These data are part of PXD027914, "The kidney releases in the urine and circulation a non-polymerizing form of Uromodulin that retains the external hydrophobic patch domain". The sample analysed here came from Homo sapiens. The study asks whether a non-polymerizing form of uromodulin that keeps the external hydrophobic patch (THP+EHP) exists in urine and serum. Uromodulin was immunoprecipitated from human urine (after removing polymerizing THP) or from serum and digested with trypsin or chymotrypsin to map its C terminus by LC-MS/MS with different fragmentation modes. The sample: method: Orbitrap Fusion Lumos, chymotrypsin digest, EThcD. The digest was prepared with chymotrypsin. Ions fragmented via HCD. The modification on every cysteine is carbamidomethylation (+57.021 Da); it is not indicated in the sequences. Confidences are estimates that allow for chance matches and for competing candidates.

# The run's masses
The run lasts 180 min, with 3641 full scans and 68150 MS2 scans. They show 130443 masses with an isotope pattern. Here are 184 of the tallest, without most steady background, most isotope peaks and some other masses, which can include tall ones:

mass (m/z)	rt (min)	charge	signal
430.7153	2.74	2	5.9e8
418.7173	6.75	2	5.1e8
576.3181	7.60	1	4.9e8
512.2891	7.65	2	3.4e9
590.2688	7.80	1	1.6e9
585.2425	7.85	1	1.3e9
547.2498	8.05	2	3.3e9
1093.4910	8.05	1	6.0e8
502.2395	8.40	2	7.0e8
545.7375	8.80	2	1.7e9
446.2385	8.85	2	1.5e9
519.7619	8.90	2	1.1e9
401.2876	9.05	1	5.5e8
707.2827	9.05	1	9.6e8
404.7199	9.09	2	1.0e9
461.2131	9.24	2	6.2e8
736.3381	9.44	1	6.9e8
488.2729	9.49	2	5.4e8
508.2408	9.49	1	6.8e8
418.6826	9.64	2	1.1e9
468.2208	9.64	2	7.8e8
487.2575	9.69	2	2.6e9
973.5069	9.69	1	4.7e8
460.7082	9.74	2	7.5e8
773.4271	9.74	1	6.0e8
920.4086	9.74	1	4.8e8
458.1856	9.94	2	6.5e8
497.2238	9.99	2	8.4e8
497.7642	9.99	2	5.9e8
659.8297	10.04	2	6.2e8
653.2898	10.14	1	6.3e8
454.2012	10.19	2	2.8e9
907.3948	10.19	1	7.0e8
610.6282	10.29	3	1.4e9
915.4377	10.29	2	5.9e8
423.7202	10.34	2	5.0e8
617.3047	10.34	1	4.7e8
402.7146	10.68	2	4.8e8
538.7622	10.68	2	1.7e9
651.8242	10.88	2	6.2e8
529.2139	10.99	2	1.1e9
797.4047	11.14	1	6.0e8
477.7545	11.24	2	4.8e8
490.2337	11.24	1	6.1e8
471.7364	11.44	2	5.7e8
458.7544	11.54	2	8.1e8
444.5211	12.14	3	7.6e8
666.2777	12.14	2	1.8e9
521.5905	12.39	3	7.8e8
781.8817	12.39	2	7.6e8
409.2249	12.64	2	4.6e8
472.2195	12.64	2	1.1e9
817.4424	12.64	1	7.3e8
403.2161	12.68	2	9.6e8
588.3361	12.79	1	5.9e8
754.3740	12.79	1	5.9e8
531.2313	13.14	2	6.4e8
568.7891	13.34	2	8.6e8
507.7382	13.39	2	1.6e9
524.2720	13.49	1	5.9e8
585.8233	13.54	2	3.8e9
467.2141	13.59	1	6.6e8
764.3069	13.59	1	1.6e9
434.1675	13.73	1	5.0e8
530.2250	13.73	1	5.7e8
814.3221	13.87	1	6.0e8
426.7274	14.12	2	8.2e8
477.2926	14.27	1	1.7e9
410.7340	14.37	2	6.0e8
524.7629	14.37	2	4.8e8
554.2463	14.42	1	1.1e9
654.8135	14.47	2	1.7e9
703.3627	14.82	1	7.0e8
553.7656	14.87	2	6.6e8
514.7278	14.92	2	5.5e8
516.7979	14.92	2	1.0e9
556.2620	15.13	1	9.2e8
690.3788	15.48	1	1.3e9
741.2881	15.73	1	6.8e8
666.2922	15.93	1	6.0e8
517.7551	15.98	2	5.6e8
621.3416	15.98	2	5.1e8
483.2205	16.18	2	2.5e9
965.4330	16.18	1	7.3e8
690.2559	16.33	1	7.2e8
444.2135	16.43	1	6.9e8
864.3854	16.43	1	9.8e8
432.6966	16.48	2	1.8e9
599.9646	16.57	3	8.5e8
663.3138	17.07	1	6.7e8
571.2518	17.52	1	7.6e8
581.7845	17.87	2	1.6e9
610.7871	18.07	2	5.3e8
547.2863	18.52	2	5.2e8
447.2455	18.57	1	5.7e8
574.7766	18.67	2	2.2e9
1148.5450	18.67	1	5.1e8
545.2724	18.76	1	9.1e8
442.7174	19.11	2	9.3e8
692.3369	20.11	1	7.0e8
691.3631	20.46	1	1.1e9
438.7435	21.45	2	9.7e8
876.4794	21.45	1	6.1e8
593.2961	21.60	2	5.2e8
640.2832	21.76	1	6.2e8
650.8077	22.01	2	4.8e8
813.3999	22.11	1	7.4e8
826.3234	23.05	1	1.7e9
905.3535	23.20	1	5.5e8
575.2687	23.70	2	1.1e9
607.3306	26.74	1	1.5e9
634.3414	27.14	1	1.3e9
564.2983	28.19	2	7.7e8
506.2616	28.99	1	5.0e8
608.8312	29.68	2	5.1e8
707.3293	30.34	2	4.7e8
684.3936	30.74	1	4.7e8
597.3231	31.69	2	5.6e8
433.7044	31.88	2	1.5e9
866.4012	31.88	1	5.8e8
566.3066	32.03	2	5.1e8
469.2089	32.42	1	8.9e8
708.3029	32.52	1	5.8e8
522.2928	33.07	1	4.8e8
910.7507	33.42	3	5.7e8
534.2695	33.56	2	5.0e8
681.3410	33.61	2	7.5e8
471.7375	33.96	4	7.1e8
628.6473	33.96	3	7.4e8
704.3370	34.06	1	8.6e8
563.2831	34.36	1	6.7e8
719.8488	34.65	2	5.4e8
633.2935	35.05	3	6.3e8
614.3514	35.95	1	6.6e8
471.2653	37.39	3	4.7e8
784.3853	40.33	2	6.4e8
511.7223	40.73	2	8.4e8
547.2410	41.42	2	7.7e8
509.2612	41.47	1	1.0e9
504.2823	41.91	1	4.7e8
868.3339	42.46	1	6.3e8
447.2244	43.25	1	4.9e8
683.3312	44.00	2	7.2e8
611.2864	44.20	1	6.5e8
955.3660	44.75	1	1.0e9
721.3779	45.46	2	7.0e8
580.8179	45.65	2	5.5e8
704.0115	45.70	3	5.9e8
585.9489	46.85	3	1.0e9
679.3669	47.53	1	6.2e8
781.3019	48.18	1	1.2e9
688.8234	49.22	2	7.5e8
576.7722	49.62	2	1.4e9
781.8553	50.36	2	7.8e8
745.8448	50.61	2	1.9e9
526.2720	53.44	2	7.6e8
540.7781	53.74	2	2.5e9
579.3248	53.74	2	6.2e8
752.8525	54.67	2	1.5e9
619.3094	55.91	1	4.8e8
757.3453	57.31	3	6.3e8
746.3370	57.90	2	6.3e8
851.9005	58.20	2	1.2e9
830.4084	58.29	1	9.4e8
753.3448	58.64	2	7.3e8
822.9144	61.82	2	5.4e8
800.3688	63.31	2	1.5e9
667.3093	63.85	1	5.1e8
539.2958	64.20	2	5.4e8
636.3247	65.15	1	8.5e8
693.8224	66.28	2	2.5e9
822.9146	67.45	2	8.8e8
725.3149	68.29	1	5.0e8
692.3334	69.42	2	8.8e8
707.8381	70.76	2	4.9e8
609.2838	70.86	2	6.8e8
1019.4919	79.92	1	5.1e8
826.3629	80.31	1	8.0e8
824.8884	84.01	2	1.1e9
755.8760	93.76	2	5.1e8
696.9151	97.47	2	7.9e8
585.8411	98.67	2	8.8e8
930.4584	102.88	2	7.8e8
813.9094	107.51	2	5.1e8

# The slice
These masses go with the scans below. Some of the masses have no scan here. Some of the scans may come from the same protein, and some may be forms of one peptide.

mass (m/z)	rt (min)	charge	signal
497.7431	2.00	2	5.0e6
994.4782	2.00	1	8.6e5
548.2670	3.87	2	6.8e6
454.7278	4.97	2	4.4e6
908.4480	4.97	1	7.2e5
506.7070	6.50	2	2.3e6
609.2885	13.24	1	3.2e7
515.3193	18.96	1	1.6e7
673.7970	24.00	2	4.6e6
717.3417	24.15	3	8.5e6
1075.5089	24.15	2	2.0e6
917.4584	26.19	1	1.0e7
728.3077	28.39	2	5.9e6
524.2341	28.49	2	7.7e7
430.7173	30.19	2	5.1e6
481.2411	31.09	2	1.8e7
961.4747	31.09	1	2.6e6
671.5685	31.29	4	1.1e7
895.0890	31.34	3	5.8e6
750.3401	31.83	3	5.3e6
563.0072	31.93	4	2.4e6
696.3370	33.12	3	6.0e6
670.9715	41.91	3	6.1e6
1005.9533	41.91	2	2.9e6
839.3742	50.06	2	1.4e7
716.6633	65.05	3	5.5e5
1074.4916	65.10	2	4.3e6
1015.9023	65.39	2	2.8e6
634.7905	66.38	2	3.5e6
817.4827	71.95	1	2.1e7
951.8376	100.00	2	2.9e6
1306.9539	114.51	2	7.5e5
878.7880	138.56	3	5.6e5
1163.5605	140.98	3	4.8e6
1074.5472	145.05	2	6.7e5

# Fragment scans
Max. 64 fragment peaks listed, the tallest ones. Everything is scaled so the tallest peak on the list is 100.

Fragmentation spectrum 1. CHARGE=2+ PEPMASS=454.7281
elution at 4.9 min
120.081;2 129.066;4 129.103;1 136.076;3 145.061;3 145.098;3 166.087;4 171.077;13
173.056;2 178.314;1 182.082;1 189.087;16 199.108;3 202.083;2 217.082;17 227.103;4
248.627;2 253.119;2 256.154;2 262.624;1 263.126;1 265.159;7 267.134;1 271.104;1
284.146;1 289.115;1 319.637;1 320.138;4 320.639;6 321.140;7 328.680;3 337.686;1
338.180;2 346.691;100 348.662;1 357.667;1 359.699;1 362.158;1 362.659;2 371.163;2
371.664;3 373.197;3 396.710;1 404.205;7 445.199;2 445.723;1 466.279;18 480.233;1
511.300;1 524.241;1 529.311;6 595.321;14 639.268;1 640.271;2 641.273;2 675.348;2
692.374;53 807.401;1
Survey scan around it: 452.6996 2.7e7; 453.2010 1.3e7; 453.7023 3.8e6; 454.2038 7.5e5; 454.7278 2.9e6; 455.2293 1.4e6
Putative IDs:
- TDPEKRY, probability 99%
From: Plasminogen (PLG, P00747)
Interpreted peaks: 136.076 = Imm-Y, 182.082 = y1, 189.087 = a2, 199.108 = int. PE-CO, 217.082 = b2, 227.103 = int. PE, 337.686 = y5-H2O 2+, 338.180 = y2, 346.691 = y5 2+, 404.205 = y6 2+, 445.723 = parent-H2O 2+, 466.279 = y3, 511.300 = int. PEKR, 595.321 = y4, 675.348 = y5-NH3, 692.374 = y5, 807.401 = y6

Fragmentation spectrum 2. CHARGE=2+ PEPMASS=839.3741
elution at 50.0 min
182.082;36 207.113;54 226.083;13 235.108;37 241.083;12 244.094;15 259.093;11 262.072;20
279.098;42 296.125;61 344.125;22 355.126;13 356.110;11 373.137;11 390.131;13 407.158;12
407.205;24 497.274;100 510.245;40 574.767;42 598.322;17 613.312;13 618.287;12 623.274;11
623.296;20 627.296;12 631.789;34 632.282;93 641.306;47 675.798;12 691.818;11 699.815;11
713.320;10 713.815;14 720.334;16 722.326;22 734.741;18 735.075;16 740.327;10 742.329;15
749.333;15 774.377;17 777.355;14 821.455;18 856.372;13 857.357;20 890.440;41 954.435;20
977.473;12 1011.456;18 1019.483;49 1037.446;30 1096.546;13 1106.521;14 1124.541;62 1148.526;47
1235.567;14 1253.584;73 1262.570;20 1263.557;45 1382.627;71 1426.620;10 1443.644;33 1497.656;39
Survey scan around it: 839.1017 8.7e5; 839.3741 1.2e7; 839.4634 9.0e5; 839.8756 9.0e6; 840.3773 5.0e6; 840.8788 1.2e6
Putative IDs:
- FSPATHPSEGLEENY, probability 99%
From: Plasminogen (PLG, P00747)
Interpreted peaks: 182.082 = y1, 207.113 = a2, 226.083 = int. EN-H2O, 235.108 = b2, 241.083 = int. EE-H2O, 244.094 = int. EN, 259.093 = int. EE, 279.098 = y2-NH3, 296.125 = y2, 355.126 = int. EEN-H2O, 373.137 = int. EEN, 407.158 = y3-H2O, 407.205 = int. PATH, 613.312 = a6, 618.287 = b12-H2O 2+, 623.296 = b6-H2O, 627.296 = b12 2+, 641.306 = b6, 691.818 = b13 2+, 713.320 = y13-H2O 2+, 713.815 = y13-NH3 2+, 722.326 = y13 2+, 740.327 = b14-NH3 2+, 954.435 = b9, 1011.456 = b10, 1037.446 = y9, 1096.546 = a11, 1106.521 = b11-H2O, 1124.541 = b11, 1235.567 = b12-H2O, 1253.584 = b12, 1382.627 = b13, 1426.620 = y13-NH3, 1443.644 = y13

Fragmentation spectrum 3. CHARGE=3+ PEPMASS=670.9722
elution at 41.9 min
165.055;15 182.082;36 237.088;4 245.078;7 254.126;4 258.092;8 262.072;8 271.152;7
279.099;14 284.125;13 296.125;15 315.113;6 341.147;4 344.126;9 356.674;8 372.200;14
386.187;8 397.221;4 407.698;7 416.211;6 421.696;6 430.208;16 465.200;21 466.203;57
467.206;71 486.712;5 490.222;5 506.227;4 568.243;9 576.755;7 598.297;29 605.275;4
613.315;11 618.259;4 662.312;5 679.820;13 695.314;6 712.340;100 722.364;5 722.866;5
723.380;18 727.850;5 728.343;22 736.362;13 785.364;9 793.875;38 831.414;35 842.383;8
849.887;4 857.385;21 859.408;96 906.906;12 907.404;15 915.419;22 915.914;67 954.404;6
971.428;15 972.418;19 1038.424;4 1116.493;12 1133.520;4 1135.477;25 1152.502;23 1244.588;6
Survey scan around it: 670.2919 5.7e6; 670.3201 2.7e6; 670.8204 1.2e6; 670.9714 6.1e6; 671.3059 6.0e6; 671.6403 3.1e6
Putative IDs:
- NRTPENFPCKNLDENY, probability 99%
From: Plasminogen (PLG, P00747)
Interpreted peaks: 182.082 = y1, 245.078 = int. DE, 254.126 = b2-NH3, 258.092 = int. PC, 271.152 = b2, 279.099 = y2-NH3, 296.125 = y2, 341.147 = int. PEN, 356.674 = b6 2+, 372.200 = b3, 386.187 = int. PCK, 421.696 = b7-NH3 2+, 430.208 = b7 2+, 568.243 = y9-NH3 2+, 576.755 = y9 2+, 598.297 = b5, 613.315 = int. PCKNL, 679.820 = b11 2+, 695.314 = b6-NH3, 712.340 = b6, 727.850 = b12-NH3 2+, 728.343 = int. PCKNLD, 736.362 = b12 2+, 785.364 = b13-NH3 2+, 793.875 = b13 2+, 831.414 = a7, 842.383 = b7-NH3, 849.887 = b14-NH3 2+, 859.408 = b7, 906.906 = b15-NH3 2+, 907.404 = b15-NH3 2+ M+1, 915.419 = b15 2+, 1038.424 = y8-NH3, 1116.493 = b9, 1135.477 = y9-NH3, 1152.502 = y9, 1244.588 = b10

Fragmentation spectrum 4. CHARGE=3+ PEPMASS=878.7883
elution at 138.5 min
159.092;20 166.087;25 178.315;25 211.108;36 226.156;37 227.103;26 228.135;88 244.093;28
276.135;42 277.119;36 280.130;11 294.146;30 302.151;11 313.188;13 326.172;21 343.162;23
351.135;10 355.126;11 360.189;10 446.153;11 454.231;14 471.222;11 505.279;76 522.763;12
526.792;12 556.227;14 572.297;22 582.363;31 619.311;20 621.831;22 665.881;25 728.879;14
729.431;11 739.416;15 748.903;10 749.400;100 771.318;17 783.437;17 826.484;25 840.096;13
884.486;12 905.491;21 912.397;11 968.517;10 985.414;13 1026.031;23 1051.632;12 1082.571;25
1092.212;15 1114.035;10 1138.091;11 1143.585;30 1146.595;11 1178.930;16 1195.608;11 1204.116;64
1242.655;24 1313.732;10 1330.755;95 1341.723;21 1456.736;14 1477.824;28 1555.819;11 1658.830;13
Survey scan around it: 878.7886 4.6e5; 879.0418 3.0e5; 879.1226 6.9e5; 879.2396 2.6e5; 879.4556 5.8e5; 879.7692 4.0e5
Putative IDs:
- VQDQLDDETLFPSKIGVPFPKNF, probability 99%
From: MOB kinase activator 1A (MOB1A, Q9H8S9) (or a close relative)
Interpreted peaks: 166.087 = y1, 211.108 = b2-NH3, 226.156 = int. PK, 228.135 = b2, 244.093 = int. QD, 280.130 = y2, 313.188 = int. PSK, 343.162 = b3, 471.222 = b4, 505.279 = y4, 582.363 = int. PSKIGV, 665.881 = y12 2+, 739.416 = y13 2+, 749.400 = y6, 905.491 = y8, 968.517 = y17 2+, 1026.031 = y18 2+, 1082.571 = y19 2+, 1138.091 = y20-NH3 2+, 1146.595 = y20 2+, 1195.608 = y21-NH3 2+, 1204.116 = y21 2+, 1313.732 = y12-NH3, 1330.755 = y12, 1477.824 = y13

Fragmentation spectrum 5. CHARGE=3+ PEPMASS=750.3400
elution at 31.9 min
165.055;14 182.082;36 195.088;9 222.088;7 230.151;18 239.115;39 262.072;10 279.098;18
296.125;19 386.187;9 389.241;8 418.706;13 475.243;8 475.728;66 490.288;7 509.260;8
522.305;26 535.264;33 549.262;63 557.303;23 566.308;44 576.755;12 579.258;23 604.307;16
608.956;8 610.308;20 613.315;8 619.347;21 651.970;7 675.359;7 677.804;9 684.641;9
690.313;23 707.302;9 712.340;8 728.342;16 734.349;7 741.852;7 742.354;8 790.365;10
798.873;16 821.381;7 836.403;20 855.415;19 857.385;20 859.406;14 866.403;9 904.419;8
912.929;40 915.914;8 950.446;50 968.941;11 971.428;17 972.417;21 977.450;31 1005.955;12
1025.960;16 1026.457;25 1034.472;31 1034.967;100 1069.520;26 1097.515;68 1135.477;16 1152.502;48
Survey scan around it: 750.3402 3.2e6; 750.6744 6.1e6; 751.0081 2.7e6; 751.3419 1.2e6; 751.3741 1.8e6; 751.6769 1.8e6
Against scan 3, this peptide measures about 238.10 Da heavier. The peaks in common include that scan's y1, y2, y9 and y9 2+. Shifted by that mass, divided by the ion's charge: that scan's b2 to 509.260 (b4 here), b3 to 610.308 (b5 here), b5 to 836.403 (b7 here), b6 to 950.446 (b8 here), b6 2+ to 475.728 (b8 2+ here).
Putative IDs:
- THNRTPENFPCKNLDENY, probability 99%
From: Plasminogen (PLG, P00747)
Interpreted peaks: 182.082 = y1, 239.115 = b2, 279.098 = y2-NH3, 296.125 = y2, 386.187 = int. PCK, 418.706 = b7 2+, 475.728 = b8 2+, 509.260 = b4, 549.262 = b9 2+, 576.755 = y9 2+, 610.308 = b5, 613.315 = int. PCKNL, 677.804 = b11 2+, 728.342 = int. PCKNLD, 741.852 = b12 2+, 742.354 = b12 2+ M+1, 790.365 = b13-NH3 2+, 798.873 = b13 2+, 836.403 = b7, 855.415 = b14 2+, 904.419 = b15-NH3 2+, 912.929 = b15 2+, 950.446 = b8, 968.941 = b16-NH3 2+, 977.450 = b16 2+, 1005.955 = y16 2+, 1025.960 = b17-NH3 2+, 1026.457 = b17-NH3 2+ M+1, 1034.472 = b17 2+, 1069.520 = a9, 1097.515 = b9, 1135.477 = y9-NH3, 1152.502 = y9

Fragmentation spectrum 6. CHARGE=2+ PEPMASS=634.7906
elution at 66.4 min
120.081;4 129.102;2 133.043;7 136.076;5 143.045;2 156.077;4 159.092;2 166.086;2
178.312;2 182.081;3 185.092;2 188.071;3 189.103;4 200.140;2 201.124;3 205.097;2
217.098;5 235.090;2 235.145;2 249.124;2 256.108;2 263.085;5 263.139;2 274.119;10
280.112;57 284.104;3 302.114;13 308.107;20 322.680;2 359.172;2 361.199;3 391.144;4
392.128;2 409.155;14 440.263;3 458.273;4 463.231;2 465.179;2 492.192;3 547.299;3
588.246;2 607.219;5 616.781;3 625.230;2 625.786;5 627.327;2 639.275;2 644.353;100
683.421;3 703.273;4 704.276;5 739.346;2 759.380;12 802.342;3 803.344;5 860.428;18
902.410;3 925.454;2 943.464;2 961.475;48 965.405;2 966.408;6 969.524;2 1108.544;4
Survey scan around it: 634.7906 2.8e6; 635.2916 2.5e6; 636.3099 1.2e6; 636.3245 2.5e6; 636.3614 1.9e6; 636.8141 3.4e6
Putative IDs:
- CFTTDPSVRW, probability 99%
From: Plasminogen (PLG, P00747)
Interpreted peaks: 120.081 = Imm-F, 133.043 = a1, 159.092 = Imm-W, 185.092 = int. PS, 205.097 = y1, 249.124 = int. FT, 280.112 = a2, 308.107 = b2, 322.680 = y5 2+, 361.199 = y2, 391.144 = b3-H2O, 409.155 = b3, 440.263 = int. PSVR, 492.192 = b4-H2O, 547.299 = y4, 607.219 = b5-H2O, 625.230 = b5, 625.786 = parent-H2O 2+, 627.327 = y5-NH3, 644.353 = y5, 704.276 = b6-H2O, 759.380 = y6, 860.428 = y7, 943.464 = y8-H2O, 961.475 = y8, 1108.544 = y9

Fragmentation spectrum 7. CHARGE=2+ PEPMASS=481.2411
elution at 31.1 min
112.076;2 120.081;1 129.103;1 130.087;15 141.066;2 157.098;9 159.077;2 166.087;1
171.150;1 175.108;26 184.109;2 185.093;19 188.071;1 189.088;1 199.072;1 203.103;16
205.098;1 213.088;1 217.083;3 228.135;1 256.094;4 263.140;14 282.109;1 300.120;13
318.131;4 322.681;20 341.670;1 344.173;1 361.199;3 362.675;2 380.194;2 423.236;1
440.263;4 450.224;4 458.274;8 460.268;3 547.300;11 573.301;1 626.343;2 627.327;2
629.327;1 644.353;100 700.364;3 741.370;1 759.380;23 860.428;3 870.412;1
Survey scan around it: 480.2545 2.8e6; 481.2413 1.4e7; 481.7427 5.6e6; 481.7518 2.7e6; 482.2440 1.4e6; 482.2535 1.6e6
Compared with scan 6, this peptide measures about 307.10 Da lighter. Recurring here: scan 6's y1, y2, y4, y5, y5 2+, y6 and y7. Shifted by that mass: that scan's b5 to 318.131 (b3 here).
Putative IDs:
- TTDPSVRW, probability 99%
From: Plasminogen (PLG, P00747) (or a close relative)
Interpreted peaks: 175.108 = a2, 185.093 = b2-H2O, 189.088 = int. TD-CO, 199.072 = int. TD-H2O, 203.103 = b2, 205.098 = y1, 213.088 = int. DP, 217.083 = int. TD, 300.120 = b3-H2O, 318.131 = b3, 322.681 = y5 2+, 344.173 = y2-NH3, 361.199 = y2, 380.194 = y6 2+, 440.263 = int. PSVR, 460.268 = y3, 547.300 = y4, 626.343 = y5-H2O, 627.327 = y5-NH3, 644.353 = y5, 741.370 = y6-H2O, 759.380 = y6, 860.428 = y7

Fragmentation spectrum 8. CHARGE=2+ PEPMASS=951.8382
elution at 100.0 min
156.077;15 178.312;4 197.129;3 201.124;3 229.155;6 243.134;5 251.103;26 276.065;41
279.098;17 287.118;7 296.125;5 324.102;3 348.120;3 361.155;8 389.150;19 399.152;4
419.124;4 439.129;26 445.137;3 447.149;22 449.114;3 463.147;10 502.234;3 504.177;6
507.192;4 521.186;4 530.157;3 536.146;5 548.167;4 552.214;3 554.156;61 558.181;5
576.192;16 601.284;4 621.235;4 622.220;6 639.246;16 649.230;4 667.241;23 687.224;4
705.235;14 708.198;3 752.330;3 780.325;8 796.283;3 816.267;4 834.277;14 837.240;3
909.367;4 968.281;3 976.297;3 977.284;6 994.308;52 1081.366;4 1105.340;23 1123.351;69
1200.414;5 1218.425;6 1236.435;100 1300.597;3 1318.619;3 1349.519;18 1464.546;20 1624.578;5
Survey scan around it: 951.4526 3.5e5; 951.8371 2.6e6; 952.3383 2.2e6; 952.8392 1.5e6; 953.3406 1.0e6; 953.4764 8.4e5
Putative IDs:
- DYCDILECEEECMH, probability 99%
From: Plasminogen (PLG, P00747)
Interpreted peaks: 156.077 = y1, 243.134 = int. LE, 251.103 = a2, 276.065 = int. CD, 279.098 = b2, 287.118 = y2, 324.102 = int. YC, 389.150 = int. CDI, 419.124 = int. ECE, 439.129 = b3, 447.149 = y3, 502.234 = int. CDIL, 536.146 = b4-H2O, 548.167 = int. ECEE, 552.214 = int. YCDI, 554.156 = b4, 558.181 = y4-H2O, 576.192 = y4, 639.246 = a5, 649.230 = b5-H2O, 667.241 = b5, 687.224 = y5-H2O, 705.235 = y5, 752.330 = a6, 780.325 = b6, 816.267 = y6-H2O, 834.277 = y6, 909.367 = b7, 976.297 = y7-H2O, 994.308 = y7, 1105.340 = y8-H2O, 1123.351 = y8, 1218.425 = y9-H2O, 1236.435 = y9, 1349.519 = y10, 1464.546 = y11, 1624.578 = y12

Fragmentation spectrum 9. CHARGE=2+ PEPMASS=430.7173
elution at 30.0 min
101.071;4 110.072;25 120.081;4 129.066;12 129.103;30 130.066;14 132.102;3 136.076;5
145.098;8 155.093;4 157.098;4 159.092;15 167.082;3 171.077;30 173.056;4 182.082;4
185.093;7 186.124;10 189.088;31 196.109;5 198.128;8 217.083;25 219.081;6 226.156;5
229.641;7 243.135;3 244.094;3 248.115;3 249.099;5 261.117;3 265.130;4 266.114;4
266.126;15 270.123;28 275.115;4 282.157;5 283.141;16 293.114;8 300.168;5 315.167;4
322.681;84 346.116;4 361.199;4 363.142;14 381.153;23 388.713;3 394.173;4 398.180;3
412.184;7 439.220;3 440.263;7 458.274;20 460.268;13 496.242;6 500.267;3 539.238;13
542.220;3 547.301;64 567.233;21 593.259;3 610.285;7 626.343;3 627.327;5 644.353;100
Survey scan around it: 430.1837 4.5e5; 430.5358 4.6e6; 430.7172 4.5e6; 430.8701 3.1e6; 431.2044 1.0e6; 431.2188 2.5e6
Against scan 7, this peptide measures about 101.05 Da lighter. The peaks in common include that scan's y2, y3, y4, y5 and y5 2+. Shifted by that mass: scan 7's b3 to 217.083 (b2 here).
Putative IDs:
- TDPSVRW, probability 98%
From: Plasminogen (PLG, P00747) (or a close relative)
Interpreted peaks: 157.098 = int. PS-CO, 159.092 = Imm-W, 167.082 = int. PS-H2O, 185.093 = int. PS, 189.088 = a2, 217.083 = b2, 322.681 = y5 2+, 361.199 = y2, 440.263 = int. PSVR, 460.268 = y3, 547.301 = y4, 626.343 = y5-H2O, 627.327 = y5-NH3, 644.353 = y5

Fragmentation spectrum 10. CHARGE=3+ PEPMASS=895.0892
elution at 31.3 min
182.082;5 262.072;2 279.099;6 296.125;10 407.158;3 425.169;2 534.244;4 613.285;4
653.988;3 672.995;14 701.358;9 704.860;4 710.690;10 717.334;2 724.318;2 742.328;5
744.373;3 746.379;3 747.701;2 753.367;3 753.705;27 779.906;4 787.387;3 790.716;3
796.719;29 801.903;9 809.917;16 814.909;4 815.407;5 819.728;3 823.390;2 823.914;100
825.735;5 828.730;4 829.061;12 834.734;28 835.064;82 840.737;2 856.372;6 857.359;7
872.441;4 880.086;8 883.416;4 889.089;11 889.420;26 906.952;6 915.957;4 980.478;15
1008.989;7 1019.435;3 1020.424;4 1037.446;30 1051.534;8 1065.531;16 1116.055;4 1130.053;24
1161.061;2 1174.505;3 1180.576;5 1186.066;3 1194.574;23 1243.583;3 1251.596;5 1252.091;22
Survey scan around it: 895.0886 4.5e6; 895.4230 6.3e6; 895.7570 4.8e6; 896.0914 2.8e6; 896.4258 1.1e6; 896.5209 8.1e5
Relative to scan 2, this peptide measures about 1005.51 Da heavier. Shared peaks include scan 2's y1, y2 and y9. Shifted by that mass, divided by the ion's charge: that scan's b12 2+ to 1130.053 (b21 2+ here), b13 2+ to 1194.574 (b22 2+ here).
Putative IDs:
- SSTSPHRPRFSPATHPSEGLEENY, probability 99%
From: Plasminogen (PLG, P00747)
Interpreted peaks: 182.082 = y1, 279.099 = y2-NH3, 296.125 = y2, 407.158 = y3-H2O, 425.169 = y3, 613.285 = int. PSEGLE, 704.860 = b13 2+, 724.318 = y6, 746.379 = b14-H2O 2+, 753.367 = b7, 814.909 = b15-H2O 2+, 815.407 = b15-NH3 2+, 823.914 = b15 2+, 872.441 = b16 2+, 889.089 = parent-H2O 3+, 889.420 = parent-NH3 3+, 906.952 = b17-H2O 2+, 915.957 = b17 2+, 980.478 = b18 2+, 1008.989 = b19 2+, 1019.435 = y9-H2O, 1020.424 = y9-NH3, 1037.446 = y9, 1065.531 = b20 2+, 1130.053 = b21 2+, 1161.061 = y20 2+, 1174.505 = y10, 1186.066 = b22-NH3 2+, 1194.574 = b22 2+, 1251.596 = b23 2+

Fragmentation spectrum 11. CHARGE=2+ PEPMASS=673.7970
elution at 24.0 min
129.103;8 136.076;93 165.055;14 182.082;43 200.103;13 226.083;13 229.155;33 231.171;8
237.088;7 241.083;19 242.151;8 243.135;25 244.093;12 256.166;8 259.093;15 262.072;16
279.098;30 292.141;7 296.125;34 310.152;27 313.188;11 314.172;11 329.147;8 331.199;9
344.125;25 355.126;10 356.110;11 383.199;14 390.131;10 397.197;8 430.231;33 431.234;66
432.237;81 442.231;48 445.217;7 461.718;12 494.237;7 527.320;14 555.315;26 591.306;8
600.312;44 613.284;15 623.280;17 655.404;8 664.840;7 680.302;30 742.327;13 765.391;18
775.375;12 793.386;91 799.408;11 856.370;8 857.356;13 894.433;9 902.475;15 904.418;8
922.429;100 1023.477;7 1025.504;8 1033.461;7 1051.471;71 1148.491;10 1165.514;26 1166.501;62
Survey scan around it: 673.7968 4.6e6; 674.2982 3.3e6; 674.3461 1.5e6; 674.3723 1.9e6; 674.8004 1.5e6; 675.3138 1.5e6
Against scan 2, the neutral mass is about 331.15 Da lighter. The peaks in common include that scan's y1 and y2. Moved by the same mass: that scan's b6 to 310.152 (b3 here), b9 to 623.280 (b6 here), b10 to 680.302 (b7 here), b11 to 793.386 (b8 here), b12 to 922.429 (b9 here).
Putative IDs:
- ATHPSEGLEENY, probability 99%
From: Plasminogen (PLG, P00747)
Interpreted peaks: 136.076 = Imm-Y, 182.082 = y1, 226.083 = int. EN-H2O, 241.083 = int. EE-H2O, 243.135 = int. LE, 244.093 = int. EN, 259.093 = int. EE, 279.098 = y2-NH3, 292.141 = b3-H2O, 296.125 = y2, 310.152 = b3, 397.197 = b8 2+, 461.718 = b9 2+, 494.237 = b5, 613.284 = int. PSEGLE, 623.280 = b6, 680.302 = b7, 765.391 = a8, 775.375 = b8-H2O, 793.386 = b8, 894.433 = a9, 904.418 = b9-H2O, 922.429 = b9, 1023.477 = a10, 1033.461 = b10-H2O, 1051.471 = b10, 1148.491 = b11-NH3, 1165.514 = b11

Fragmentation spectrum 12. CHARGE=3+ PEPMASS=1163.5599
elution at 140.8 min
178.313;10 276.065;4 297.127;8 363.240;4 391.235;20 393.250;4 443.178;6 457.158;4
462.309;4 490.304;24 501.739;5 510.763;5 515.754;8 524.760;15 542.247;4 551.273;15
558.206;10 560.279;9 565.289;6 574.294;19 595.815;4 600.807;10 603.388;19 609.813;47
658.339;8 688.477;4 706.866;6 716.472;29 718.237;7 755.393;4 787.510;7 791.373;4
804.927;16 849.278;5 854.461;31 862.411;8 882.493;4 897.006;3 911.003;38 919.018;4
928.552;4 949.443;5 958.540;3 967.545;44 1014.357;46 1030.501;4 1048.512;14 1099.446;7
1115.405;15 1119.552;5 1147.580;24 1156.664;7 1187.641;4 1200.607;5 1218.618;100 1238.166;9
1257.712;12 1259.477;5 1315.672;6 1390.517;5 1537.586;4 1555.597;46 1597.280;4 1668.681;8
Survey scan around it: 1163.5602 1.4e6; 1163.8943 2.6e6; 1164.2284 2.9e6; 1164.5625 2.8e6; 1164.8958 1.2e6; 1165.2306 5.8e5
Putative IDs:
- KKCSGTEASVVAPPPVVLLPDVETPSEEDCMF, probability 99%
From: Plasminogen (PLG, P00747)
Interpreted peaks: 276.065 = int. DC, 297.127 = y2, 391.235 = int. PPPV, 393.250 = int. PPVV, 443.178 = int. PSEE, 457.158 = y3, 490.304 = int. PPPVV, 515.754 = b10-H2O 2+, 524.760 = b10 2+, 542.247 = int. PDVET, 558.206 = int. PSEED, 565.289 = b11-H2O 2+, 574.294 = b11 2+, 600.807 = b12-H2O 2+, 603.388 = int. PPPVVL, 609.813 = b12 2+, 658.339 = b13 2+, 706.866 = b14 2+, 718.237 = int. PSEEDC, 755.393 = b15 2+, 791.373 = b7, 804.927 = b16 2+, 854.461 = b17 2+, 862.411 = b8, 911.003 = b18 2+, 949.443 = b9, 958.540 = b19-H2O 2+, 967.545 = b19 2+, 1014.357 = y8, 1030.501 = b10-H2O, 1048.512 = b10, 1115.405 = y9, 1147.580 = b11, 1187.641 = b23 2+, 1200.607 = b12-H2O, 1218.618 = b12, 1238.166 = b24 2+, 1315.672 = b13, 1537.586 = y13-H2O, 1555.597 = y13, 1668.681 = y14

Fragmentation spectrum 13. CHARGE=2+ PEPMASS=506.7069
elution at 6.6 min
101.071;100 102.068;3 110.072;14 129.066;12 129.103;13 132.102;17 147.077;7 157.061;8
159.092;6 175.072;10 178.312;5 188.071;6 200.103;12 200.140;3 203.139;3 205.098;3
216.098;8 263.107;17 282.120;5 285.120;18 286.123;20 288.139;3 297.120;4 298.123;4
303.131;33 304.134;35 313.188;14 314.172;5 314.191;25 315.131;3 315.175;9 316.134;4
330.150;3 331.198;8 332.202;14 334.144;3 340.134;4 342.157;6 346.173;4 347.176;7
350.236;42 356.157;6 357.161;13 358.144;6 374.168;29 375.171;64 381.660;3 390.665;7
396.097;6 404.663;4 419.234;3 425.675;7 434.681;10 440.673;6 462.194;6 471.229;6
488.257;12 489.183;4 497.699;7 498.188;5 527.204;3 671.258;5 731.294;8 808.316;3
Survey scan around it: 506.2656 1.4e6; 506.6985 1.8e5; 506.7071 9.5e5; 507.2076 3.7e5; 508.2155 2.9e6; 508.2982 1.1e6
Putative IDs:
- SGHTCQHW, probability 35%
From: Plasminogen (PLG, P00747), if the peptide is right
Interpreted peaks: 101.071 = Imm-Q, 110.072 = Imm-H, 159.092 = Imm-W, 205.098 = y1, 282.120 = b3, 342.157 = y2, 404.663 = b7 2+, 425.675 = y6-H2O 2+, 434.681 = y6 2+, 497.699 = parent-H2O 2+, 671.258 = b6, 731.294 = y5, 808.316 = b7

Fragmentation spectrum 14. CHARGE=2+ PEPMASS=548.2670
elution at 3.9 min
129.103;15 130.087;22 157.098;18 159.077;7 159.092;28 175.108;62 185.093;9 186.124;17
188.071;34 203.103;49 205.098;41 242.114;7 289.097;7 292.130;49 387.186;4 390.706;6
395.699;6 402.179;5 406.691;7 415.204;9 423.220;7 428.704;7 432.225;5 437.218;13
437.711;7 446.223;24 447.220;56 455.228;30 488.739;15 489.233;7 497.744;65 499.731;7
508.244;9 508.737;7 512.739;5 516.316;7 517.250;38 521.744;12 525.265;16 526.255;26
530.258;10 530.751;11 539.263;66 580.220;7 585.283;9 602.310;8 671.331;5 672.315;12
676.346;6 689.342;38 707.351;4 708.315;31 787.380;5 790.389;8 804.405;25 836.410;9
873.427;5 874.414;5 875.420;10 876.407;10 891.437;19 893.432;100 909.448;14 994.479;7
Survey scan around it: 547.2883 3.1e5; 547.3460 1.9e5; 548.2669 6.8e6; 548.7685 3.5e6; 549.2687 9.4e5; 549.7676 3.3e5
Putative IDs:
- TTGKKCQSW, probability 99%
From: Plasminogen (PLG, P00747)
Interpreted peaks: 159.077 = int. TG, 159.092 = Imm-W, 175.108 = a2, 185.093 = b2-H2O, 186.124 = int. GK, 203.103 = b2, 205.098 = y1, 242.114 = b3-H2O, 289.097 = int. CQ, 292.130 = y2, 402.179 = y3-H2O, 437.218 = b8-H2O 2+, 437.711 = b8-NH3 2+, 446.223 = b8 2+, 447.220 = y7 2+, 488.739 = y8-H2O 2+, 489.233 = y8-NH3 2+, 497.744 = y8 2+, 516.316 = b5, 539.263 = parent-H2O 2+, 580.220 = y4, 676.346 = b6, 708.315 = y5, 787.380 = b7-NH3, 804.405 = b7, 836.410 = y6, 873.427 = b8-H2O, 874.414 = b8-NH3, 875.420 = y7-H2O, 876.407 = y7-NH3, 891.437 = b8, 893.432 = y7, 994.479 = y8

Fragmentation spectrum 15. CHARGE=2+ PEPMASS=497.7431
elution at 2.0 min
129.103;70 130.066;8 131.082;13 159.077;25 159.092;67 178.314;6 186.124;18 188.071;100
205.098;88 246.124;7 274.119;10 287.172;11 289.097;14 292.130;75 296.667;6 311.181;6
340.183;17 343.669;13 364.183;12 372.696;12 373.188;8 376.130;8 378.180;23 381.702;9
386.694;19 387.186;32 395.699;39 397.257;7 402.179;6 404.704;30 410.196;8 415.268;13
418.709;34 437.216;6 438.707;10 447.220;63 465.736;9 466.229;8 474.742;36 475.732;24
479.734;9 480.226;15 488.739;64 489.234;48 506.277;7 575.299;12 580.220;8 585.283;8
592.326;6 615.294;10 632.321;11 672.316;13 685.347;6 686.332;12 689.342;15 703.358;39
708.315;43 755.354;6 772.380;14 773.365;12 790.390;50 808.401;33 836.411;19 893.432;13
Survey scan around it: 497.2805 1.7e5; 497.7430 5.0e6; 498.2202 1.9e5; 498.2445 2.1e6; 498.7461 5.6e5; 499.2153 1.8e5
Compared with scan 14, the neutral mass is about 101.05 Da lighter. Shared peaks include scan 14's y1, y2, y4, y5, y6, y7 and y7 2+. Shifted by that mass, divided by the ion's charge: scan 14's b5 to 415.268 (b4 here), b6 to 575.299 (b5 here), b7 to 703.358 (b6 here), b8 to 790.390 (b7 here), b8 2+ to 395.699 (b7 2+ here).
Putative IDs:
- TGKKCQSW, probability 99%
From: Plasminogen (PLG, P00747)
Interpreted peaks: 131.082 = a2, 159.077 = b2, 159.092 = Imm-W, 186.124 = int. GK, 205.098 = y1, 274.119 = y2-H2O, 287.172 = b3, 289.097 = int. CQ, 292.130 = y2, 343.669 = b6-NH3 2+, 376.130 = int. CQS, 386.694 = b7-H2O 2+, 387.186 = b7-NH3 2+, 395.699 = b7 2+, 397.257 = b4-H2O, 402.179 = y3-H2O, 410.196 = y6-NH3 2+, 415.268 = b4, 418.709 = y6 2+, 438.707 = y7-NH3 2+, 447.220 = y7 2+, 488.739 = parent-H2O 2+, 489.234 = parent-NH3 2+, 575.299 = b5, 580.220 = y4, 685.347 = b6-H2O, 686.332 = b6-NH3, 703.358 = b6, 708.315 = y5, 772.380 = b7-H2O, 773.365 = b7-NH3, 790.390 = b7, 836.411 = y6, 893.432 = y7

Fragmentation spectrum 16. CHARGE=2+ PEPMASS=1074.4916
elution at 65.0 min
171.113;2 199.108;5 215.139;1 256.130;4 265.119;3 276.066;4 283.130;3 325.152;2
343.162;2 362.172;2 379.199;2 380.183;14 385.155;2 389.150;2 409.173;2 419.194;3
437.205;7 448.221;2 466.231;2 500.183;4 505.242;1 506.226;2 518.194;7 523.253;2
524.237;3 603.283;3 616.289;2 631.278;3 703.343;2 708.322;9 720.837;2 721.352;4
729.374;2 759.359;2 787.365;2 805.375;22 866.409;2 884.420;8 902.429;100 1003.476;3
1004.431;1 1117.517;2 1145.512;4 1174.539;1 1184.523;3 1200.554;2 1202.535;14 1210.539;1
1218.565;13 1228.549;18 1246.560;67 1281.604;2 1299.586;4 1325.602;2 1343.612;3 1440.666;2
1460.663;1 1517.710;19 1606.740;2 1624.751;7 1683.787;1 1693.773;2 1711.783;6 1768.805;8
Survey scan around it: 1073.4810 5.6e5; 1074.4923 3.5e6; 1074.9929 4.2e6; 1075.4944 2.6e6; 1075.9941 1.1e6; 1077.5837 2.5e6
Putative IDs:
- ELCDIPRCTTPPPSSGPTY, probability 99%
From: Plasminogen (PLG, P00747)
Interpreted peaks: 171.113 = int. TP-CO, 199.108 = int. TP, 215.139 = a2, 256.130 = int. GPT, 265.119 = y2-H2O, 276.066 = int. CD, 283.130 = y2, 343.162 = int. SGPT, 362.172 = y3-H2O, 379.199 = int. PPPS, 380.183 = y3, 385.155 = b3-H2O, 389.150 = int. LCD, 419.194 = y4-H2O, 437.205 = y4, 466.231 = int. PPPSS, 500.183 = b4-H2O, 506.226 = y5-H2O, 518.194 = b4, 523.253 = int. PPPSSG, 524.237 = y5, 603.283 = a5, 616.289 = int. PRCTT, 631.278 = b5, 708.322 = y7, 720.837 = b12 2+, 759.359 = y14 2+, 787.365 = y8-H2O, 805.375 = y8, 902.429 = y9, 1003.476 = y10, 1117.517 = a9, 1145.512 = b9, 1218.565 = a10, 1228.549 = b10-H2O, 1246.560 = b10, 1325.602 = b11-H2O, 1343.612 = b11, 1440.666 = b12, 1517.710 = y14, 1606.740 = b14-H2O, 1624.751 = b14, 1683.787 = a15, 1693.773 = b15-H2O, 1711.783 = b15, 1768.805 = b16

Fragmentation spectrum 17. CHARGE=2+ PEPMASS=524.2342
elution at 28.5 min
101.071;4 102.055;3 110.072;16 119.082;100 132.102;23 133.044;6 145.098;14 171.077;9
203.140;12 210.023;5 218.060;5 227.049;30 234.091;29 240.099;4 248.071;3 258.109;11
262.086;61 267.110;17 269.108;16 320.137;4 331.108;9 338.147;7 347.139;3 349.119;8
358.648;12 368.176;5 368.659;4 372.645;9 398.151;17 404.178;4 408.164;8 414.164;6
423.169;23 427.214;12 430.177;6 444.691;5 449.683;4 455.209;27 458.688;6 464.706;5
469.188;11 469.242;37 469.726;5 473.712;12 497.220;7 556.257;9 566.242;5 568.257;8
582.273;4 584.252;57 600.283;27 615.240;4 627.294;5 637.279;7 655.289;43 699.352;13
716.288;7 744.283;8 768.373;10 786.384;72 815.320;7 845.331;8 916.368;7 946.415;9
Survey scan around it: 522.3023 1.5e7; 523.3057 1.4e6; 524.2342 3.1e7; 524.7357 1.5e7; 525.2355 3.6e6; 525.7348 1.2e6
Putative IDs:
- TCSVMHEAL, probability 99%
Interpreted peaks: 102.055 = Imm-E, 110.072 = Imm-H, 132.102 = y1, 133.044 = Imm-C(cam), 203.140 = y2, 234.091 = a2, 248.071 = int. CS, 262.086 = b2, 267.110 = int. HE, 269.108 = int. MH, 320.137 = int. HEA-H2O, 331.108 = b3-H2O, 338.147 = int. HEA, 347.139 = int. CSV, 349.119 = b3, 358.648 = b6 2+, 368.176 = int. VMH, 398.151 = int. MHE, 414.164 = b7-H2O 2+, 423.169 = b7 2+, 430.177 = b4-H2O, 449.683 = b8-H2O 2+, 455.209 = int. SVMH, 458.688 = b8 2+, 464.706 = y8-H2O 2+, 469.188 = int. MHEA, 469.242 = y4, 473.712 = y8 2+, 497.220 = int. VMHE, 582.273 = y5-H2O, 600.283 = y5, 699.352 = y6, 716.288 = b6, 768.373 = y7-H2O, 786.384 = y7, 845.331 = b7, 916.368 = b8, 946.415 = y8

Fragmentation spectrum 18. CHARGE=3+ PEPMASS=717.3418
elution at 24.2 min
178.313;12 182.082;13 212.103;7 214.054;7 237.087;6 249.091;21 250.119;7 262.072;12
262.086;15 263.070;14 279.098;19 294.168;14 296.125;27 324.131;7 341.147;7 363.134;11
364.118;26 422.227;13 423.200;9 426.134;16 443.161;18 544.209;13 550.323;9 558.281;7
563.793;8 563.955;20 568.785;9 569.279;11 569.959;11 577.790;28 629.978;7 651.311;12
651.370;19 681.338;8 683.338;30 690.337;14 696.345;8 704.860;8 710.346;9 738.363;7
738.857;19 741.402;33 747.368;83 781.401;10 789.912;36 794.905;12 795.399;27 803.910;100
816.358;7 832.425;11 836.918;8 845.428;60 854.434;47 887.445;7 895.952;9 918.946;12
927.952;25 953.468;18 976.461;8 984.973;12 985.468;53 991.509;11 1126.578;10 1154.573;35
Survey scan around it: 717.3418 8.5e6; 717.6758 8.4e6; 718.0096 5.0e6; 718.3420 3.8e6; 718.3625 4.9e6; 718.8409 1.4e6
Putative IDs:
- RHQKTPENYPNAGLTM[+15.9949]NY, probability 99%
From: Plasminogen (PLG, P00747)
Interpreted peaks: 182.082 = y1, 212.103 = int. PN, 249.091 = int. TM[+15.9949], 262.086 = int. M[+15.9949]N, 279.098 = y2-NH3, 294.168 = b2, 296.125 = y2, 341.147 = int. PEN, 363.134 = int. TM[+15.9949]N, 422.227 = b3, 426.134 = y3-NH3, 443.161 = y3, 544.209 = y4, 550.323 = b4, 568.785 = b9-H2O 2+, 569.279 = b9-NH3 2+, 577.790 = b9 2+, 651.370 = b5, 683.338 = b11 2+, 710.346 = b12-NH3 2+, 738.363 = b13-H2O 2+, 738.857 = b13-NH3 2+, 747.368 = b13 2+, 794.905 = b14-H2O 2+, 795.399 = b14-NH3 2+, 803.910 = b14 2+, 845.428 = b15-H2O 2+, 854.434 = b15 2+, 918.946 = b16-H2O 2+, 927.952 = b16 2+, 976.461 = b17-NH3 2+, 984.973 = b17 2+, 991.509 = b8, 1126.578 = a9, 1154.573 = b9

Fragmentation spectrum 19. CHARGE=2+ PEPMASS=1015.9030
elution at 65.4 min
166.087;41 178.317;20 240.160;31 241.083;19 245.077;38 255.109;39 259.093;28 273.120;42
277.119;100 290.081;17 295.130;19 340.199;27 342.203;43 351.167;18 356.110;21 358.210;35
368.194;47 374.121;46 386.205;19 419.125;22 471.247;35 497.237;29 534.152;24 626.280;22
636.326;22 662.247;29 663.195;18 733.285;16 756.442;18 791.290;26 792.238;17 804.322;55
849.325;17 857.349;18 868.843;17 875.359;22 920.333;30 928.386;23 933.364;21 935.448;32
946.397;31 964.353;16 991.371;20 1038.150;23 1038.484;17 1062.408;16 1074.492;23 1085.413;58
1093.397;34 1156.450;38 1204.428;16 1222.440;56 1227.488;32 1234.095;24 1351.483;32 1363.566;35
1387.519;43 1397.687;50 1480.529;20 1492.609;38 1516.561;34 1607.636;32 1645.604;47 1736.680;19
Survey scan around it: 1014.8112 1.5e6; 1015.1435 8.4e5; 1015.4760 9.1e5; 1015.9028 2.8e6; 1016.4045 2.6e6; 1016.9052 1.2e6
Putative IDs:
- GAGSIEECAAKCEEDEEF, probability 99%
From: Plasminogen (PLG, P00747)
Interpreted peaks: 166.087 = y1, 241.083 = int. EE-H2O, 245.077 = int. ED, 255.109 = b4-H2O, 259.093 = int. EE, 273.120 = b4, 277.119 = y2-H2O, 290.081 = int. EC, 295.130 = y2, 356.110 = int. EED-H2O, 358.210 = a5, 368.194 = b5-H2O, 374.121 = int. EED, 386.205 = b5, 419.125 = int. EEC, 497.237 = b6-H2O, 534.152 = int. CEED, 626.280 = b7-H2O, 804.322 = b8, 857.349 = b9-H2O, 868.843 = b16 2+, 875.359 = b9, 928.386 = b10-H2O, 933.364 = b17 2+, 946.397 = b10, 1074.492 = b11, 1085.413 = y8, 1156.450 = y9, 1227.488 = y10, 1363.566 = b13, 1387.519 = y11, 1492.609 = b14, 1516.561 = y12, 1607.636 = b15, 1645.604 = y13, 1736.680 = b16

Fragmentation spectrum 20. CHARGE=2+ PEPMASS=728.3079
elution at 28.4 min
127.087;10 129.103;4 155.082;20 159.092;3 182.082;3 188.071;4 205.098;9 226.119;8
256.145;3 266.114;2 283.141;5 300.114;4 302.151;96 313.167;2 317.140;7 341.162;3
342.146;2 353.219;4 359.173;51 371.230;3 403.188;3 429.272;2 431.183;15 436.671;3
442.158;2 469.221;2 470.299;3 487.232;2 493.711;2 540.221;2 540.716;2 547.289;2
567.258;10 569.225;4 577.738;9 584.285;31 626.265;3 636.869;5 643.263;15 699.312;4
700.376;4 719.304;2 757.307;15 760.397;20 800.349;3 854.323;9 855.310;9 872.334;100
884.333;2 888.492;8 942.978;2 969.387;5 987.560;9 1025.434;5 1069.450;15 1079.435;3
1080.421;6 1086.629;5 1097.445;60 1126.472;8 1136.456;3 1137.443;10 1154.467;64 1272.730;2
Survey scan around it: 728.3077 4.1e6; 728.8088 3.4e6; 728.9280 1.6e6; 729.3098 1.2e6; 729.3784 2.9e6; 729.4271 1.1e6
Putative IDs:
- CRNPDNDPQGPW, probability 99%
From: Plasminogen (PLG, P00747)
Interpreted peaks: 127.087 = int. GP-CO, 155.082 = int. GP, 159.092 = Imm-W, 205.098 = y1, 226.119 = int. PQ, 283.141 = int. PQG, 300.114 = b2-NH3, 302.151 = y2, 317.140 = b2, 341.162 = y3-H2O, 359.173 = y3, 403.188 = a3, 431.183 = b3, 436.671 = b7 2+, 442.158 = int. PDND, 469.221 = y4-H2O, 487.232 = y4, 540.221 = b9-H2O 2+, 540.716 = b9-NH3 2+, 567.258 = y5-NH3, 569.225 = b10-NH3 2+, 577.738 = b10 2+, 584.285 = y5, 626.265 = b11 2+, 643.263 = b5, 699.312 = y6, 719.304 = parent-H2O 2+, 757.307 = b6, 854.323 = b7-H2O, 855.310 = b7-NH3, 872.334 = b7, 969.387 = b8, 1025.434 = y9, 1069.450 = a9, 1079.435 = b9-H2O, 1080.421 = b9-NH3, 1097.445 = b9, 1126.472 = a10, 1136.456 = b10-H2O, 1137.443 = b10-NH3, 1154.467 = b10

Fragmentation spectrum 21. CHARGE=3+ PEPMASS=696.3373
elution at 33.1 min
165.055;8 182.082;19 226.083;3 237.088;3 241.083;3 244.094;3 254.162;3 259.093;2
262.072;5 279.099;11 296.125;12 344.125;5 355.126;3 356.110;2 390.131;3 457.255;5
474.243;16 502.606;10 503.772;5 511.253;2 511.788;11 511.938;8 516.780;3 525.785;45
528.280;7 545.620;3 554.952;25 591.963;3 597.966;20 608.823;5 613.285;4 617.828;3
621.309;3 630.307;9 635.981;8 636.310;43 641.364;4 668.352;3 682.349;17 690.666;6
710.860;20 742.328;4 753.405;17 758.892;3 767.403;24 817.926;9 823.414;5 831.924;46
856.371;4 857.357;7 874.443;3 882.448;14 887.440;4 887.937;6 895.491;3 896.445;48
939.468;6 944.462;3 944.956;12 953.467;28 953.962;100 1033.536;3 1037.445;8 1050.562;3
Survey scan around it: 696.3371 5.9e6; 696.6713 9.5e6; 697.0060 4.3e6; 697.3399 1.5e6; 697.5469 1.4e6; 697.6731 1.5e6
Compared with scan 2, this peptide measures about 409.26 Da heavier. Recurring here: scan 2's y1, y2 and y9. Moved by the same mass, divided by the ion's charge: scan 2's b6 to 1050.562 (b9 here), b12 2+ to 831.924 (b15 2+ here), b13 2+ to 896.445 (b16 2+ here).
Putative IDs:
- RPRFSPATHPSEGLEENY, probability 99%
From: Plasminogen (PLG, P00747)
Interpreted peaks: 182.082 = y1, 226.083 = int. EN-H2O, 241.083 = int. EE-H2O, 244.094 = int. EN, 254.162 = b2, 259.093 = int. EE, 279.099 = y2-NH3, 296.125 = y2, 457.255 = b8 2+, 516.780 = b9-H2O 2+, 525.785 = b9 2+, 608.823 = b11-H2O 2+, 613.285 = int. PSEGLE, 617.828 = b11 2+, 682.349 = b12 2+, 690.666 = parent-NH3 3+, 710.860 = b13 2+, 758.892 = b14-NH3 2+, 767.403 = b14 2+, 823.414 = b15-NH3 2+, 831.924 = b15 2+, 887.440 = b16-H2O 2+, 887.937 = b16-NH3 2+, 895.491 = b8-H2O, 896.445 = b16 2+, 944.462 = b17-H2O 2+, 944.956 = b17-NH3 2+, 953.467 = b17 2+, 1033.536 = b9-NH3, 1037.445 = y9, 1050.562 = b9

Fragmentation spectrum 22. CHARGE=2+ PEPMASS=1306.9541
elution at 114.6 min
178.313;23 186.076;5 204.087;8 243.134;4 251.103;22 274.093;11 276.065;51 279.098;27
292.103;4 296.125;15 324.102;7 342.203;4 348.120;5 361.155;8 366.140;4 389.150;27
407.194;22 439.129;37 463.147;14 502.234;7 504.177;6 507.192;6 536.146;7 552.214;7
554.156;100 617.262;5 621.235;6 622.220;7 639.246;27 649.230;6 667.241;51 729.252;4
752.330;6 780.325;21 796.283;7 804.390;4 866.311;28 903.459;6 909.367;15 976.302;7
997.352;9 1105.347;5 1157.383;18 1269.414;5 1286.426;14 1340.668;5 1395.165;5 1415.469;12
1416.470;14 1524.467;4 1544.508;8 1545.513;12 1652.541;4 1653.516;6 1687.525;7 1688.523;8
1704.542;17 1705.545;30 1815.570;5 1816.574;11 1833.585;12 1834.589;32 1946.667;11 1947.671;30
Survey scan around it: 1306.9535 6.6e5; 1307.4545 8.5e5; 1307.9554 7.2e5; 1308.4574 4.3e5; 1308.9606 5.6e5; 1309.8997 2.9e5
Against scan 8, this peptide measures about 710.23 Da heavier. Shared peaks include scan 8's b2, b3, b4, b5, b6 and b7. Shifted by that mass: that scan's y1 to 866.311 (y7 here), y2 to 997.352 (y8 here), y3 to 1157.383 (y9 here), y4 to 1286.426 (y10 here), y5 to 1415.469 (y11 here).
Putative IDs:
- DYCDILECEEECMHCSGENY, probability 99%
From: Plasminogen (PLG, P00747)
Interpreted peaks: 243.134 = int. LE, 251.103 = a2, 276.065 = int. CD, 279.098 = b2, 296.125 = y2, 324.102 = int. YC, 342.203 = int. DIL, 389.150 = int. CDI, 439.129 = b3, 502.234 = int. CDIL, 536.146 = b4-H2O, 552.214 = int. YCDI, 554.156 = b4, 639.246 = a5, 649.230 = b5-H2O, 667.241 = b5, 729.252 = y6, 752.330 = a6, 780.325 = b6, 866.311 = y7, 909.367 = b7, 997.352 = y8, 1157.383 = y9, 1286.426 = y10, 1415.469 = y11, 1416.470 = y11 M+1, 1544.508 = y12, 1545.513 = y12 M+1, 1687.525 = y13-NH3, 1688.523 = y13-NH3 M+1, 1704.542 = y13, 1705.545 = y13 M+1, 1815.570 = y14-H2O, 1816.574 = y14-NH3, 1833.585 = y14, 1946.667 = y15

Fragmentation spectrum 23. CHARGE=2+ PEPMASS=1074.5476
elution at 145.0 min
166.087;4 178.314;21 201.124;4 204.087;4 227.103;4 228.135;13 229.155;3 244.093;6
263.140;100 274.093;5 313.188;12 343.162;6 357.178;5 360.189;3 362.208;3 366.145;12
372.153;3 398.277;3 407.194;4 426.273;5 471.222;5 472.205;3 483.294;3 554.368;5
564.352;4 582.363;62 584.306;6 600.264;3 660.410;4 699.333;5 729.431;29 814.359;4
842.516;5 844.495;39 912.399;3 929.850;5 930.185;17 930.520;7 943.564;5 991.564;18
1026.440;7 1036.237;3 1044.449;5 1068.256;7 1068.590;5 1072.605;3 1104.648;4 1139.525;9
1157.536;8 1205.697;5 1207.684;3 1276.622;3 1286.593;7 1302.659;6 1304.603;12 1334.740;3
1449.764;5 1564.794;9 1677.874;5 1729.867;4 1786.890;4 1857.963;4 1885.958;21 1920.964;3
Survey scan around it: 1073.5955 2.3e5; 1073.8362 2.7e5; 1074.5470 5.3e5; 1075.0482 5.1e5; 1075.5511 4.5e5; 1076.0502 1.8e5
Relative to scan 4, this peptide measures about 486.26 Da lighter. The peaks in common include that scan's b2, b3, b4 and y1. Shifted by that mass: that scan's y6 to 263.140 (y2 here), y12 to 844.495 (y8 here), y13 to 991.564 (y9 here).
Putative IDs:
- VQDQLDDETLFPSKIGVPF, probability 99%
From: MOB kinase activator 1A (MOB1A, Q9H8S9) (or a close relative)
Interpreted peaks: 166.087 = y1, 228.135 = b2, 244.093 = int. QD, 263.140 = y2, 313.188 = int. PSK, 343.162 = b3, 357.178 = int. DQL, 362.208 = y3, 372.153 = int. QDQ, 398.277 = int. KIGV, 426.273 = int. PSKI, 471.222 = b4, 472.205 = int. DQLD, 483.294 = int. PSKIG, 582.363 = int. PSKIGV, 584.306 = b5, 660.410 = y6, 699.333 = b6, 729.431 = y7-H2O, 814.359 = b7, 844.495 = y8, 991.564 = y9, 1026.440 = b9-H2O, 1044.449 = b9, 1104.648 = y10, 1139.525 = b10-H2O, 1157.536 = b10, 1205.697 = y11, 1286.593 = b11-H2O, 1304.603 = b11, 1334.740 = y12, 1449.764 = y13, 1564.794 = y14, 1677.874 = y15, 1729.867 = b15, 1786.890 = b16, 1857.963 = a17, 1885.958 = b17, 1920.964 = y17

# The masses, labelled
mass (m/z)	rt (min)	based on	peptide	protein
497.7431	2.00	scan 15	TGKKCQSW	PLG
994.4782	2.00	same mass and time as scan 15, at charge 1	TGKKCQSW	PLG
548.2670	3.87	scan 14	TTGKKCQSW	PLG
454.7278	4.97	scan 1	TDPEKRY	PLG
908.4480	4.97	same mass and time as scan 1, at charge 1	TDPEKRY	PLG
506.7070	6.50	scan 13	SGHTCQHW (only a guess)	PLG, if the peptide is right
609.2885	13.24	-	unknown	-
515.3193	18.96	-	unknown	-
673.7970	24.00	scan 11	ATHPSEGLEENY	PLG
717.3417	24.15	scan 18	RHQKTPENYPNAGLTM[+15.9949]NY	PLG
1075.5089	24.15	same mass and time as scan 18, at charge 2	RHQKTPENYPNAGLTM[+15.9949]NY	PLG
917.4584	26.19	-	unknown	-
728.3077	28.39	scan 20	CRNPDNDPQGPW	PLG
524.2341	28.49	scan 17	TCSVMHEAL	-
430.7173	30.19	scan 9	TDPSVRW	PLG (or a close relative)
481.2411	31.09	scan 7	TTDPSVRW	PLG (or a close relative)
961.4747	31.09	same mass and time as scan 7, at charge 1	TTDPSVRW	PLG (or a close relative)
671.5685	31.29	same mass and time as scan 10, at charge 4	SSTSPHRPRFSPATHPSEGLEENY	PLG
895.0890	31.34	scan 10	SSTSPHRPRFSPATHPSEGLEENY	PLG
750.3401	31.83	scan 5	THNRTPENFPCKNLDENY	PLG
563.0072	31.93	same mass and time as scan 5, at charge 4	THNRTPENFPCKNLDENY	PLG
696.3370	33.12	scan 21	RPRFSPATHPSEGLEENY	PLG
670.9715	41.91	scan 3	NRTPENFPCKNLDENY	PLG
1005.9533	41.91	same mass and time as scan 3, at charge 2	NRTPENFPCKNLDENY	PLG
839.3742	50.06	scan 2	FSPATHPSEGLEENY	PLG
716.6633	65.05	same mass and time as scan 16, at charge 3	ELCDIPRCTTPPPSSGPTY	PLG
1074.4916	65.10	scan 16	ELCDIPRCTTPPPSSGPTY	PLG
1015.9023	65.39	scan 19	GAGSIEECAAKCEEDEEF	PLG
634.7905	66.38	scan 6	CFTTDPSVRW	PLG
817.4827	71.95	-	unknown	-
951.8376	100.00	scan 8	DYCDILECEEECMH	PLG
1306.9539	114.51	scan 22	DYCDILECEEECMHCSGENY	PLG
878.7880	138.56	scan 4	VQDQLDDETLFPSKIGVPFPKNF	MOB1A (or a close relative)
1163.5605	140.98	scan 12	KKCSGTEASVVAPPPVVLLPDVETPSEEDCMF	PLG
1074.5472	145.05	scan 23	VQDQLDDETLFPSKIGVPF	MOB1A (or a close relative)

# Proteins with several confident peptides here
- Scans 1, 2, 3, 5, 6, 7, 8, 9, 10, 11, 12, 14, 15, 16, 18, 19, 20, 21 and 22: 19 peptides of Plasminogen (PLG, P00747). These scans cover residues 42-59, 128-163, 167-193, 255-273, 306-323, 393-401, 408-425, 437-446 and 452-483 of its 810 residues. 2 of the peptides could also come from a close relative. Scan 13 may belong here too.
- Scans 4 and 23: 2 peptides of MOB kinase activator 1A (MOB1A, Q9H8S9). These scans cover residues 122-144 of its 216 residues. Each could also come from a close relative.